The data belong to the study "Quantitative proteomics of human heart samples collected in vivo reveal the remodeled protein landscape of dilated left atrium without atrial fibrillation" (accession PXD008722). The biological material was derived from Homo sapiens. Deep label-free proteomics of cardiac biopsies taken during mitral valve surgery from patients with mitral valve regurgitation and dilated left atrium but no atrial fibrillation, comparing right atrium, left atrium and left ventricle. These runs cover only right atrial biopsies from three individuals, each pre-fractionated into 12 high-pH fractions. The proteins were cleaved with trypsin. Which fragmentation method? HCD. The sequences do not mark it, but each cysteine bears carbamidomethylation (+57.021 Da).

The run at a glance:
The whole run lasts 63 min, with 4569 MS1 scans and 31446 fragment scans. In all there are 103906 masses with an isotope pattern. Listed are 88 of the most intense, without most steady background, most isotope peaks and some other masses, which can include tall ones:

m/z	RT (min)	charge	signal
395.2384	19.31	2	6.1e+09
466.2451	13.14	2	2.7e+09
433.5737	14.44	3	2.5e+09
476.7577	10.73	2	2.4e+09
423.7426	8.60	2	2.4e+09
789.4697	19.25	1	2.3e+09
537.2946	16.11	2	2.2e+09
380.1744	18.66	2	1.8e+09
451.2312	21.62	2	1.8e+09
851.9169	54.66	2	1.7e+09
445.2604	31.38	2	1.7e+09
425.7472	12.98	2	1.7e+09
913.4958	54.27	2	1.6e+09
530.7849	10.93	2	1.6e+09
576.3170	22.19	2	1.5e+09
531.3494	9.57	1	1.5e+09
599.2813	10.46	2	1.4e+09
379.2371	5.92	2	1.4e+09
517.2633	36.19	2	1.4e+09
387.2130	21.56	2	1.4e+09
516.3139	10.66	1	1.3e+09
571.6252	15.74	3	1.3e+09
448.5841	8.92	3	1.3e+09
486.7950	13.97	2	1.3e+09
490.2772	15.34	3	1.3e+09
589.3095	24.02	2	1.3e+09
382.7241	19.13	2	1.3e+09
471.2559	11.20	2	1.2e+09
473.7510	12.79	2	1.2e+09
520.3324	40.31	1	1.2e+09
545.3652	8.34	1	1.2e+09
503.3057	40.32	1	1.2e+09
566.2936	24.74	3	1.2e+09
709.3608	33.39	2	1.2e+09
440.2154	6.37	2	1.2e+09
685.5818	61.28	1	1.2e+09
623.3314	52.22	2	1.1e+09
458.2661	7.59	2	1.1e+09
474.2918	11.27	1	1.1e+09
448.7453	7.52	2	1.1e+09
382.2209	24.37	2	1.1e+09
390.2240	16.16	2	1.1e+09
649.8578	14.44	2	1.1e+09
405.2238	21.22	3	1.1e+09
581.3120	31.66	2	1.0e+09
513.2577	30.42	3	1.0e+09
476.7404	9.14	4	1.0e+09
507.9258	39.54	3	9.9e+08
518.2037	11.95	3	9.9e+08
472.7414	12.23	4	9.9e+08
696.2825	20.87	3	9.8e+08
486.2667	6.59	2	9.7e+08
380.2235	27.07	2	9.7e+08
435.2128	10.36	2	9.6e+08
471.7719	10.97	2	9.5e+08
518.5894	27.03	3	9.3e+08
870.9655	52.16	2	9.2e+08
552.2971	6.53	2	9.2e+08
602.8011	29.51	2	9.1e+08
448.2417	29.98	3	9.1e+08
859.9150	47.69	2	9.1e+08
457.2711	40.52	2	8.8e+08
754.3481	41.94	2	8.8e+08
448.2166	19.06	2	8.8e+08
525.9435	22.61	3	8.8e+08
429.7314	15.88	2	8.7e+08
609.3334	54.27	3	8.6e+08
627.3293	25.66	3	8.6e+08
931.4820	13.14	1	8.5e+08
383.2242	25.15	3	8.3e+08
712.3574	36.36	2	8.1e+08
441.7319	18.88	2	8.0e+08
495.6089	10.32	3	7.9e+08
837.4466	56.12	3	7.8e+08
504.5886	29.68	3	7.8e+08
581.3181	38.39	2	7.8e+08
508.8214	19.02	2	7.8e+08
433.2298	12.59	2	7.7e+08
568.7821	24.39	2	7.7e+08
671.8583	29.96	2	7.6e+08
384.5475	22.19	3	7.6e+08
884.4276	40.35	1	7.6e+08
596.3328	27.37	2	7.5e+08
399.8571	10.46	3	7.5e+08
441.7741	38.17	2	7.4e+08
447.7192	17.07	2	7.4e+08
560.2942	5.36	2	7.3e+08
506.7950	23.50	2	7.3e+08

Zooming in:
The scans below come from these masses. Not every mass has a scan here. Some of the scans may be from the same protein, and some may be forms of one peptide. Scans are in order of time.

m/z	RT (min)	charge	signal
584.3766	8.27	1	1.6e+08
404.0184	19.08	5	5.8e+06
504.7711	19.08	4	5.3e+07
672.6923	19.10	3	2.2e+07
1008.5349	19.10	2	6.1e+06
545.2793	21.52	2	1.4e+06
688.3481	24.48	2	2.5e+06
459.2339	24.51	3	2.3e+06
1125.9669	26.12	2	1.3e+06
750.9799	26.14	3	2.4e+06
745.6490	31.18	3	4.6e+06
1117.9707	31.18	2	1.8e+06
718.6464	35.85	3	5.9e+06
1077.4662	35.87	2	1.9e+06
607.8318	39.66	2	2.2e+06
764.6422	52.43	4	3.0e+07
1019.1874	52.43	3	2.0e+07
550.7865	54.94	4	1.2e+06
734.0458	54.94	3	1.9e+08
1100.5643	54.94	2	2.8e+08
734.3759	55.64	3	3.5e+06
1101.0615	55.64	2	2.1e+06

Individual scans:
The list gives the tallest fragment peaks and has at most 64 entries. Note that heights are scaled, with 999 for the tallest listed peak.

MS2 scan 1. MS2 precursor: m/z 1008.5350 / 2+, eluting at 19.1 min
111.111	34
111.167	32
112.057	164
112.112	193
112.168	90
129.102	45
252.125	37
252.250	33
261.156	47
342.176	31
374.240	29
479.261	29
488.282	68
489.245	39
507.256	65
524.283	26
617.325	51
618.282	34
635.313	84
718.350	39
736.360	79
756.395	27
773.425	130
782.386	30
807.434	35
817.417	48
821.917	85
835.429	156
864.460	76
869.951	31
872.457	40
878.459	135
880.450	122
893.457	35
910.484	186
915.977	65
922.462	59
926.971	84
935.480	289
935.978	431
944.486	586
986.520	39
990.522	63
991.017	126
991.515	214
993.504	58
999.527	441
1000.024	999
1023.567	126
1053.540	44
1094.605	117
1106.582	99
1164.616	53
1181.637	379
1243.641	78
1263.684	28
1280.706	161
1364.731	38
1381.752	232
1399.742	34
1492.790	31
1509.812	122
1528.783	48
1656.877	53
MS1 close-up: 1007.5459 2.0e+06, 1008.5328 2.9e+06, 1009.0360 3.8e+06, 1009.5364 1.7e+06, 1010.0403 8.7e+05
Fragment annotation: 261.156 = y2; 374.240 = y3; 488.282 = y4; 617.325 = y5; 773.425 = y6; 910.484 = y7; 1023.567 = y8; 1094.605 = y9; 1181.637 = y10; 1280.706 = y11; 1381.752 = y12; 1509.812 = y13; 1656.877 = y14; 872.457 = y15^2+; 915.977 = y16^2+; 944.486 = y17^2+; 507.256 = b5; 635.313 = b6; 736.360 = b7; 835.429 = b8; 922.462 = b9; 993.504 = b10; 1106.582 = b11; 1243.641 = b12; 1399.742 = b13; 1528.783 = b14; 821.917 = b15^2+; 878.459 = b16^2+; 935.480 = b17^2+; 129.102 = y1-H2O; 756.395 = y6-NH3; 893.457 = y7-NH3; 1164.616 = y10-NH3; 1263.684 = y11-NH3; 1364.731 = y12-NH3; 1492.790 = y13-NH3; 935.978 = y17-NH3^2+; 342.176 = b4-H2O; 489.245 = b5-H2O; 618.282 = b6-NH3; 718.350 = b7-H2O; 817.417 = b8-H2O; 869.951 = b16-NH3^2+; 926.971 = b17-NH3^2+; 479.261 = a5; 807.434 = a8; 999.527 = parent-H2O^2+; 1000.024 = parent-NH3^2+
Candidates:
1. KGSSFQTVSALHRENLNK, 0.99

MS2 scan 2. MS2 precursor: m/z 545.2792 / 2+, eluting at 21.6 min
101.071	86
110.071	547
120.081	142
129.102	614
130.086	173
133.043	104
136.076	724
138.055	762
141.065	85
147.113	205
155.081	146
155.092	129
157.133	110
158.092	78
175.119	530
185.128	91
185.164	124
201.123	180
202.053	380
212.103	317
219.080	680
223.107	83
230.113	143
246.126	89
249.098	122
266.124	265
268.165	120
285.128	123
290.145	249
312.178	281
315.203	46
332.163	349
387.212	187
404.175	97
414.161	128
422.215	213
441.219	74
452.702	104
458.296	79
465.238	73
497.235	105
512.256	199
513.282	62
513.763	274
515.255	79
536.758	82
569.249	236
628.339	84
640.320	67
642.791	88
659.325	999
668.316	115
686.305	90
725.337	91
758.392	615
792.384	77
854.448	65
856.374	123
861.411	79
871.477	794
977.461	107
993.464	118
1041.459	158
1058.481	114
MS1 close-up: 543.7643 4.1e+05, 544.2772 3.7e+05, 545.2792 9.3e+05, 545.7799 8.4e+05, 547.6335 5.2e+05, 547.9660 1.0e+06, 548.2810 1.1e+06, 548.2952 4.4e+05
Fragment annotation: 175.119 = y1; 312.178 = y2; 441.219 = y3; 512.256 = y4; 659.325 = y5; 758.392 = y6; 871.477 = y7; 219.080 = b2; 332.163 = b3; 158.092 = y1-NH3; 854.448 = y7-NH3; 155.081 = b2-CH4SO; 268.165 = b3-CH4SO; 513.282 = parent-CH4SO^2+; 110.071 = H immonium; 120.081 = F immonium
Candidates:
1. AM(ox)LVFAEHR, 0.99

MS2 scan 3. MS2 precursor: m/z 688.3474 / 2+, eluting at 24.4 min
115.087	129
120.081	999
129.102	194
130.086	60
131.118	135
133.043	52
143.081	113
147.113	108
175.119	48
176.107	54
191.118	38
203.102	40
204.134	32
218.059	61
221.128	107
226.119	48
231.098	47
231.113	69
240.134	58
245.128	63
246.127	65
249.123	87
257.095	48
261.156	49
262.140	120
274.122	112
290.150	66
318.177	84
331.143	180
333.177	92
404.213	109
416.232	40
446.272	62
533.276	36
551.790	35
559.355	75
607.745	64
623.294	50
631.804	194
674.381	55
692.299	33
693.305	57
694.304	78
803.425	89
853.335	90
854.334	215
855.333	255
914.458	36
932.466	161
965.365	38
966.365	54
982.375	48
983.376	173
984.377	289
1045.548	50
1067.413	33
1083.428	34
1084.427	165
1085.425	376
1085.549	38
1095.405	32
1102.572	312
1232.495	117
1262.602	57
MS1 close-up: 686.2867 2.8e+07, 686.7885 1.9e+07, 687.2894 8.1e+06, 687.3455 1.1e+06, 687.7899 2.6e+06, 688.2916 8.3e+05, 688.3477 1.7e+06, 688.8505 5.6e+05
Fragment annotation: 147.113 = y1; 204.134 = y2; 318.177 = y3; 446.272 = y4; 559.355 = y5; 674.381 = y6; 803.425 = y7; 932.466 = y8; 1045.548 = y9; 1102.572 = y10; 551.790 = y10^2+; 1262.602 = y11; 631.804 = y11^2+; 274.122 = b2; 331.143 = b3; 129.102 = y1-H2O; 130.086 = y1-NH3; 914.458 = y8-H2O; 1085.549 = y10-NH3; 623.294 = y11-NH3^2+; 246.127 = a2; 133.043 = C(cam) immonium
Candidates:
1. ICGLEEDLKNGK, 0.99

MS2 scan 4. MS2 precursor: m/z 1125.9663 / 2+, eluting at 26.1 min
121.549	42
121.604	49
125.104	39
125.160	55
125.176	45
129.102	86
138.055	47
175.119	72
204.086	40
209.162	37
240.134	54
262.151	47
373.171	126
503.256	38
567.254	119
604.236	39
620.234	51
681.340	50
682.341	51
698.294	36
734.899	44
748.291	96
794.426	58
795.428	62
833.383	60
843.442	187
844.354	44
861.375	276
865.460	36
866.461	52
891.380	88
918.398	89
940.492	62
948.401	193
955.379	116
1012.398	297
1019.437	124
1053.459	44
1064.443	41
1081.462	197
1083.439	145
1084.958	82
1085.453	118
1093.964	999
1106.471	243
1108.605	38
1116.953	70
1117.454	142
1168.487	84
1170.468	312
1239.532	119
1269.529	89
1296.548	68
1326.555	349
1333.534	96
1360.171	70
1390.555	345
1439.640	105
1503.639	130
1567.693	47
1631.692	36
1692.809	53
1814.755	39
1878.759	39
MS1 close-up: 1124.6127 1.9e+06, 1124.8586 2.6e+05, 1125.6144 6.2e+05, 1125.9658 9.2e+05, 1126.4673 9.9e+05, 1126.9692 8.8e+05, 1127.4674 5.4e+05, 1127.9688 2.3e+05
Fragment annotation: 175.119 = y1; 262.151 = y2; 567.254 = y5; 698.294 = y6; 955.379 = y8; 1012.398 = y9; 1083.439 = y10; 1170.468 = y11; 1333.534 = y12; 1390.555 = y13; 1503.639 = y14; 1631.692 = y15; 1878.759 = y17; 373.171 = b3; 620.234 = b5; 748.291 = b6; 861.375 = b7; 918.398 = b8; 1081.462 = b9; 1168.487 = b10; 1239.532 = b11; 1296.548 = b12; 503.256 = y5-CH4SO; 891.380 = y8-CH4SO; 948.401 = y9-CH4SO; 1019.437 = y10-CH4SO; 1106.471 = y11-CH4SO; 1269.529 = y12-CH4SO; 1326.555 = y13-CH4SO; 1439.640 = y14-CH4SO; 1567.693 = y15-CH4SO; 1814.755 = y17-CH4SO; 240.134 = b2-H2O; 844.354 = b7-NH3; 1064.443 = b9-NH3; 833.383 = a7; 1053.459 = a9; 1093.964 = parent-CH4SO^2+; 1116.953 = parent-H2O^2+; 1117.454 = parent-NH3^2+
Candidates:
1. KEDSCQLGYSAGPCMGM(ox)TSR, 0.95

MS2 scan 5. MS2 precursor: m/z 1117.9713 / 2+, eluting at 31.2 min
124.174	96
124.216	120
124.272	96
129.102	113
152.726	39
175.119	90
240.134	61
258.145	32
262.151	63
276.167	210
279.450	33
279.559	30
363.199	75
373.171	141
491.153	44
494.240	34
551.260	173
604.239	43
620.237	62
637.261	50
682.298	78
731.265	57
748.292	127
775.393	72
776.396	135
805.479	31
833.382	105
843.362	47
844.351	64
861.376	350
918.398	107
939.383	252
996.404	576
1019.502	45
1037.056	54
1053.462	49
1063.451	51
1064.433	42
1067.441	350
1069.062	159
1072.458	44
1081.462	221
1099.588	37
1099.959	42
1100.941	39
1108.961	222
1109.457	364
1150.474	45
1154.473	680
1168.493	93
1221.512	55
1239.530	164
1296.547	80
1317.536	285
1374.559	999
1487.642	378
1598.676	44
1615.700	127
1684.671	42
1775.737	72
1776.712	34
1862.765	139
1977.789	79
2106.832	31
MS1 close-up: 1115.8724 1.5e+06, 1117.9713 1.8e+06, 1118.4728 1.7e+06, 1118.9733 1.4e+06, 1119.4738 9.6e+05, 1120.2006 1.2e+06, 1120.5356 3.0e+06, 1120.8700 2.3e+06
Relative to scan 4, the neutral mass is about 15.99 Da lighter. Shared peaks include that scan's b7, b8, b9, b10, b11, b12, y1 and y2. Moved by the same mass: scan 4's y5 to 551.260, y6 to 682.298, y8 to 939.383, y9 to 996.404, y10 to 1067.441.
Fragment annotation: 175.119 = y1; 262.151 = y2; 363.199 = y3; 494.240 = y4; 551.260 = y5; 682.298 = y6; 939.383 = y8; 996.404 = y9; 1067.441 = y10; 1154.473 = y11; 1317.536 = y12; 1374.559 = y13; 1487.642 = y14; 1615.700 = y15; 1775.737 = y16; 1862.765 = y17; 1977.789 = y18; 2106.832 = y19; 258.145 = b2; 373.171 = b3; 620.237 = b5; 748.292 = b6; 861.376 = b7; 918.398 = b8; 1081.462 = b9; 1168.493 = b10; 1239.530 = b11; 1296.547 = b12; 1684.671 = b15; 1598.676 = y15-NH3; 240.134 = b2-H2O; 731.265 = b6-NH3; 843.362 = b7-H2O; 844.351 = b7-NH3; 1063.451 = b9-H2O; 1064.433 = b9-NH3; 1150.474 = b10-H2O; 1221.512 = b11-H2O; 833.382 = a7; 1053.462 = a9; 1108.961 = parent-H2O^2+; 1109.457 = parent-NH3^2+; 491.153 = internal-DSCQ
Candidates:
1. KEDSCQLGYSAGPCMGMTSR, 0.99

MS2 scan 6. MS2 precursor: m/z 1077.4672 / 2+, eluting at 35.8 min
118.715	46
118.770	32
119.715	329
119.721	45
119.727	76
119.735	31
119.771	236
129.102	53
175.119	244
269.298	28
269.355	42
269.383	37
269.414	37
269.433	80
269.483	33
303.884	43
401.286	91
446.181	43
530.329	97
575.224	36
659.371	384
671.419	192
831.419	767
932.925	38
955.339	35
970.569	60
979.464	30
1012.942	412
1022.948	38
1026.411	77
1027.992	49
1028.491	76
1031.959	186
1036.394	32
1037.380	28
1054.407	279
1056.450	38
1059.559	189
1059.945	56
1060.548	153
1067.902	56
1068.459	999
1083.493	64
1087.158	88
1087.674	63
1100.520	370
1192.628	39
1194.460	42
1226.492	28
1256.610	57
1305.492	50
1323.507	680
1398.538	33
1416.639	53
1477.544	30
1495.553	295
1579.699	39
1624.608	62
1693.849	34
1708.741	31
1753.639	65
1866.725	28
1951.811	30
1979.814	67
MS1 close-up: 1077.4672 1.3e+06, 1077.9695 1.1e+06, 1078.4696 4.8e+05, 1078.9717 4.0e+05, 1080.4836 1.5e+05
Fragment annotation: 175.119 = y1; 401.286 = y3; 530.329 = y4; 659.371 = y5; 831.419 = y7; 1100.520 = y10; 1256.610 = y12; 1416.639 = y13; 1579.699 = y14; 1708.741 = y15; 932.925 = y16^2+; 1012.942 = y17^2+; 446.181 = b3; 575.224 = b4; 955.339 = b7; 1054.407 = b8; 1323.507 = b11; 1495.553 = b13; 1624.608 = b14; 1753.639 = b15; 1866.725 = b16; 1979.814 = b17; 1083.493 = y10-NH3; 1036.394 = b8-H2O; 1037.380 = b8-NH3; 1305.492 = b11-H2O; 1477.544 = b13-H2O; 1026.411 = a8; 1951.811 = a17; 1068.459 = parent-H2O^2+
Candidates:
1. ECREYCGVPGDGDEELLR, 0.99

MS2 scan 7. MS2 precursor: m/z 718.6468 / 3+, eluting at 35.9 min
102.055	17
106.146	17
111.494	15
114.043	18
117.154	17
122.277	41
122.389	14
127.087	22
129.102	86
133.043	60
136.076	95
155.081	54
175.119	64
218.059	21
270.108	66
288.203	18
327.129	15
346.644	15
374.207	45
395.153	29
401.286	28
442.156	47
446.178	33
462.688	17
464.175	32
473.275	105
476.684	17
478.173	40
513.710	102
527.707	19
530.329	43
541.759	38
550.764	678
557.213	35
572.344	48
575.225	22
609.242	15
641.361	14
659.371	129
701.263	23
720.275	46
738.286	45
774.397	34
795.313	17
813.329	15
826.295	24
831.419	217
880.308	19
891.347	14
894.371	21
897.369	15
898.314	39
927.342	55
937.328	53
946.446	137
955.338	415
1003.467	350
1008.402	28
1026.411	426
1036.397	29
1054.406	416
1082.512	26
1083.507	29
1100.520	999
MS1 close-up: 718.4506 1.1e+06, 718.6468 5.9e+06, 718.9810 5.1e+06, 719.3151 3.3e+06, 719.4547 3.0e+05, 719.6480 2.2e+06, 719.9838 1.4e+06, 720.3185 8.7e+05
Same neutral mass as scan 6, in a different charge state and at about the same time. Recurring here: scan 6's b7, b8, y1, y3, y4, y5, y7 and y10.
Fragment annotation: 175.119 = y1; 288.203 = y2; 401.286 = y3; 530.329 = y4; 659.371 = y5; 774.397 = y6; 831.419 = y7; 946.446 = y8; 1003.467 = y9; 1100.520 = y10; 550.764 = y10^2+; 446.178 = b3; 575.225 = b4; 738.286 = b5; 898.314 = b6; 955.338 = b7; 478.173 = b7^2+; 1054.406 = b8; 527.707 = b8^2+; 641.361 = y5-H2O; 1082.512 = y10-H2O; 541.759 = y10-H2O^2+; 557.213 = b4-H2O; 720.275 = b5-H2O; 880.308 = b6-H2O; 937.328 = b7-H2O; 1036.397 = b8-H2O; 102.055 = a1; 927.342 = a7; 1026.411 = a8; 127.087 = internal-PG-CO; 155.081 = internal-PG; 218.059 = internal-CG; 270.108 = internal-PGD; 327.129 = internal-PGDG; 442.156 = internal-PGDGD; 609.242 = internal-CREY; 133.043 = C(cam) immonium; 136.076 = Y immonium; 1083.507 = y10-H2O isotope
Candidates:
1. ECREYCGVPGDGDEELLR, 0.99

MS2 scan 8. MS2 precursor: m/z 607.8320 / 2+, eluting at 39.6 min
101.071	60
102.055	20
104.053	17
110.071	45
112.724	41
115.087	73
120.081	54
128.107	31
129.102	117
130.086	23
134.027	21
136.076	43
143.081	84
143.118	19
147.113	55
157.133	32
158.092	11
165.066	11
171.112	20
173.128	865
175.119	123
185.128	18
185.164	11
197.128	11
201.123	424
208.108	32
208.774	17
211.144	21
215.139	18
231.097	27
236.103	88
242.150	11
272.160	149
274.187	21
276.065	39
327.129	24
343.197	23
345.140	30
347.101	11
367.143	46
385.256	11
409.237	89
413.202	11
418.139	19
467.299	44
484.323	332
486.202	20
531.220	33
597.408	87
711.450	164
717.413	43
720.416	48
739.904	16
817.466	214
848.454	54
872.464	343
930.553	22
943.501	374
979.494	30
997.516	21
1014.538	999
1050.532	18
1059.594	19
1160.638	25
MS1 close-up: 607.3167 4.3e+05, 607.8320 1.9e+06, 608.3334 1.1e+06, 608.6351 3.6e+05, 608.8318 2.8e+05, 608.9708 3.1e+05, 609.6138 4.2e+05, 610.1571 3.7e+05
Fragment annotation: 175.119 = y1; 274.187 = y2; 484.323 = y4; 597.408 = y5; 872.464 = y7; 943.501 = y8; 1014.538 = y9; 201.123 = b2; 272.160 = b3; 343.197 = b4; 158.092 = y1-NH3; 467.299 = y4-NH3; 997.516 = y9-NH3; 173.128 = a2; 115.087 = internal-AA-CO; 143.081 = internal-AA; 143.118 = internal-VA-CO; 171.112 = internal-VA; 211.144 = internal-LP; 242.150 = internal-VAA; 276.065 = internal-CN(deam); 347.101 = internal-ACN(deam); 418.139 = internal-AACN(deam); 486.202 = internal-CN(deam)LP
Candidates:
1. TVAACN(deam)LPIVR, 0.99

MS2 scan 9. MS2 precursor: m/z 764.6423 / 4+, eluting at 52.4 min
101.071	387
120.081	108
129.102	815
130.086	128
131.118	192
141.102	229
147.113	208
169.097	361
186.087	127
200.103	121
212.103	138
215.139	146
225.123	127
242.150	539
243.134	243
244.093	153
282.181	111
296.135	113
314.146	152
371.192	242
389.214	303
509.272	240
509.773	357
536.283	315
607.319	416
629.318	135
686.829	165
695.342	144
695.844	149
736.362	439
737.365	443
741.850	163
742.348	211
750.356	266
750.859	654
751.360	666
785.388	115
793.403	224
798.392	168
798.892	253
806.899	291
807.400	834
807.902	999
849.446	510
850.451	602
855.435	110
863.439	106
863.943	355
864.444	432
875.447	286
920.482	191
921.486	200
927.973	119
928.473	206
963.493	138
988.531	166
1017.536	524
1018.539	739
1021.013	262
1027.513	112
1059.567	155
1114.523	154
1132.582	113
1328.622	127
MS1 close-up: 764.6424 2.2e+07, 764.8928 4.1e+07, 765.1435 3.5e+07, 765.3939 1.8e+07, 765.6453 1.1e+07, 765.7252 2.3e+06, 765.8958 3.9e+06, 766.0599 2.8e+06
Fragment annotation: 147.113 = y1; 389.214 = y4; 536.283 = y5; 607.319 = y6; 736.362 = y7; 849.446 = y8; 920.482 = y9; 1017.536 = y10; 509.272 = y10^2+; 750.356 = b14^2+; 806.899 = b15^2+; 863.439 = b16^2+; 129.102 = y1-H2O; 130.086 = y1-NH3; 741.850 = b14-NH3^2+; 798.392 = b15-NH3^2+; 282.181 = internal-PAL; 314.146 = internal-QAN; 101.071 = Q immonium; 120.081 = F immonium; 742.348 = b14-NH3^2+ isotope; 798.892 = b15-NH3^2+ isotope; 921.486 = y9 isotope
Candidates:
1. KDNANANKGTLEDQIIQANPALEAFGNAK, 0.90

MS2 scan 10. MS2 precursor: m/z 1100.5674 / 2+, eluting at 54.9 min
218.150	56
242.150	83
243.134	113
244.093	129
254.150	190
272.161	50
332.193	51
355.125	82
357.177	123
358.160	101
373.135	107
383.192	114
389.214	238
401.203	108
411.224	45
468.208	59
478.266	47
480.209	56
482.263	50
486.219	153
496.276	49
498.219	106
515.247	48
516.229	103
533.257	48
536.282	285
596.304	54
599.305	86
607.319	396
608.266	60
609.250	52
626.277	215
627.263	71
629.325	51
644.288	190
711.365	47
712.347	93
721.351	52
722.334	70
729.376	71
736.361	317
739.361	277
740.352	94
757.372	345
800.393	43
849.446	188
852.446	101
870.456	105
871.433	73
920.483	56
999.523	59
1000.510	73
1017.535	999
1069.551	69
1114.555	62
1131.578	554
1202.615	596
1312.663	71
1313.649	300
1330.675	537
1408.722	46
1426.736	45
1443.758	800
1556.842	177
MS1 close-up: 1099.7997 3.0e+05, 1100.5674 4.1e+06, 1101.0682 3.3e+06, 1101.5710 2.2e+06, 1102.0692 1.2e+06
Relative to scan 9, the neutral mass is about 855.42 Da lighter. Shared peaks include scan 9's y4, y5, y6, y7, y8, y9 and y10.
Fragment annotation: 218.150 = y2; 332.193 = y3; 389.214 = y4; 536.282 = y5; 607.319 = y6; 736.361 = y7; 849.446 = y8; 920.483 = y9; 1017.535 = y10; 1131.578 = y11; 1202.615 = y12; 1330.675 = y13; 1443.758 = y14; 1556.842 = y15; 272.161 = b3; 401.203 = b4; 516.229 = b5; 644.288 = b6; 757.372 = b7; 870.456 = b8; 1069.551 = b10; 999.523 = y10-H2O; 1000.510 = y10-NH3; 1114.555 = y11-NH3; 1312.663 = y13-H2O; 1313.649 = y13-NH3; 1426.736 = y14-NH3; 254.150 = b3-H2O; 383.192 = b4-H2O; 498.219 = b5-H2O; 626.277 = b6-H2O; 627.263 = b6-NH3; 739.361 = b7-H2O; 740.352 = b7-NH3; 852.446 = b8-H2O; 729.376 = a7; 242.150 = internal-QI; 243.134 = internal-LE; 244.093 = internal-DQ; 355.125 = internal-EDQ-H2O; 357.177 = internal-DQI; 358.160 = internal-LED; 373.135 = internal-EDQ; 411.224 = internal-PALE; 482.263 = internal-PALEA; 486.219 = internal-LEDQ; 629.325 = internal-PALEAF
Candidates:
1. GTLEDQIIQANPALEAFGNAK, 0.99

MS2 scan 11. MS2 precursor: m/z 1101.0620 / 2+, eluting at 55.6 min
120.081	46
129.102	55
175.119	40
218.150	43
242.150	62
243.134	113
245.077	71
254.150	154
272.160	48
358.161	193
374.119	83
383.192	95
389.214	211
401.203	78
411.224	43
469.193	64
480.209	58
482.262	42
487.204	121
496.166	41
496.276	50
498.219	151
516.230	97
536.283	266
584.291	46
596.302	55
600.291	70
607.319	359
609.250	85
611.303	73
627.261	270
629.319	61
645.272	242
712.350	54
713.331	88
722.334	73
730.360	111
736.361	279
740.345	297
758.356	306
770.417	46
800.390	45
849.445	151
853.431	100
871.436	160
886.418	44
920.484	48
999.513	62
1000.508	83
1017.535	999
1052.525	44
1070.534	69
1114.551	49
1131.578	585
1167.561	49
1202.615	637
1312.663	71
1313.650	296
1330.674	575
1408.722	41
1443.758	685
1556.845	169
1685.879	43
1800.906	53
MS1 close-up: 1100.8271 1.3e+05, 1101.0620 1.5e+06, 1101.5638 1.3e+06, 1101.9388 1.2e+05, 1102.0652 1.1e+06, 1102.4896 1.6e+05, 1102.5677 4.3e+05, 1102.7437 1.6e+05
Relative to scan 10, the neutral mass is about 0.99 Da heavier. Shared peaks include that scan's y8, y9, y10, y11, y12, y13, y14 and y15. Shifted by that mass: scan 10's b6 to 645.272, b7 to 758.356, b8 to 871.436, b10 to 1070.534.
Fragment annotation: 218.150 = y2; 389.214 = y4; 536.283 = y5; 607.319 = y6; 736.361 = y7; 849.445 = y8; 920.484 = y9; 1017.535 = y10; 1131.578 = y11; 1202.615 = y12; 1330.674 = y13; 1443.758 = y14; 1556.845 = y15; 1685.879 = y16; 1800.906 = y17; 272.160 = b3; 401.203 = b4; 516.230 = b5; 645.272 = b6; 758.356 = b7; 871.436 = b8; 1070.534 = b10; 129.102 = y1-H2O; 1000.508 = y10-NH3; 1114.551 = y11-NH3; 1312.663 = y13-H2O; 1313.650 = y13-NH3; 770.417 = y15-NH3^2+; 254.150 = b3-H2O; 383.192 = b4-H2O; 498.219 = b5-H2O; 627.261 = b6-H2O; 740.345 = b7-H2O; 853.431 = b8-H2O; 1052.525 = b10-H2O; 1167.561 = b11-NH3; 730.360 = a7; 242.150 = internal-IQ; 243.134 = internal-LE; 245.077 = internal-ED; 358.161 = internal-LED; 374.119 = internal-EDQ(deam); 411.224 = internal-PALE; 482.262 = internal-PALEA; 487.204 = internal-LEDQ(deam); 120.081 = F immonium
Candidates:
1. GTLEDQ(deam)IIQANPALEAFGNAK, 0.99

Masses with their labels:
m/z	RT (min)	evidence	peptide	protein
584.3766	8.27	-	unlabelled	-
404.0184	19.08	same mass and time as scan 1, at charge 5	KGSSFQTVSALHRENLNK	MYH6 (or a close relative)
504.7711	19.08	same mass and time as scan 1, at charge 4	KGSSFQTVSALHRENLNK	MYH6 (or a close relative)
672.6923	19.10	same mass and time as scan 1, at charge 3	KGSSFQTVSALHRENLNK	MYH6 (or a close relative)
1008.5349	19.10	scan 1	KGSSFQTVSALHRENLNK	MYH6 (or a close relative)
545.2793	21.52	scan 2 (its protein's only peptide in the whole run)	AM(ox)LVFAEHR	PRCP (rests on one peptide)
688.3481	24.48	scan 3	ICGLEEDLKNGK	ROCK2
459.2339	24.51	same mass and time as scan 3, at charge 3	ICGLEEDLKNGK	ROCK2
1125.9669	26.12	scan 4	KEDSCQLGYSAGPCMGM(ox)TSR	AMBP
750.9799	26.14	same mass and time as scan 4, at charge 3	KEDSCQLGYSAGPCMGM(ox)TSR	AMBP
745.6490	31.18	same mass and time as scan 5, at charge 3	KEDSCQLGYSAGPCMGMTSR	AMBP
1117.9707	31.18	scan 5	KEDSCQLGYSAGPCMGMTSR	AMBP
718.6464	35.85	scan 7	ECREYCGVPGDGDEELLR	AMBP
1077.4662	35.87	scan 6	ECREYCGVPGDGDEELLR	AMBP
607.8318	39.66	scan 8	TVAACN(deam)LPIVR	AMBP
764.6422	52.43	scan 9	KDNANANKGTLEDQIIQANPALEAFGNAK	MYH6
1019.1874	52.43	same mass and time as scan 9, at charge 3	KDNANANKGTLEDQIIQANPALEAFGNAK	MYH6
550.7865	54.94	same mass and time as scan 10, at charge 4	GTLEDQIIQANPALEAFGNAK	MYH6 (or a close relative)
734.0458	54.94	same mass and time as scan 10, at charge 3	GTLEDQIIQANPALEAFGNAK	MYH6 (or a close relative)
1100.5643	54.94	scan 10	GTLEDQIIQANPALEAFGNAK	MYH6 (or a close relative)
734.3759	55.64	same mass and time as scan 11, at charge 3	GTLEDQ(deam)IIQANPALEAFGNAK	MYH6 (or a close relative)
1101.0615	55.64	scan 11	GTLEDQ(deam)IIQANPALEAFGNAK	MYH6 (or a close relative)

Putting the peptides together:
- Scans 1, 9, 10 and 11: 3 peptides of Myosin-6 (MYH6, P13533). These scans cover residues 207-235 and 642-659 of its 1939 residues. 2 of the peptides could also come from a close relative.
- Scans 4, 5, 6, 7 and 8: 3 peptides of Protein AMBP (AMBP, P02760). These scans cover residues 227-246, 283-293 and 332-349 of its 352 residues.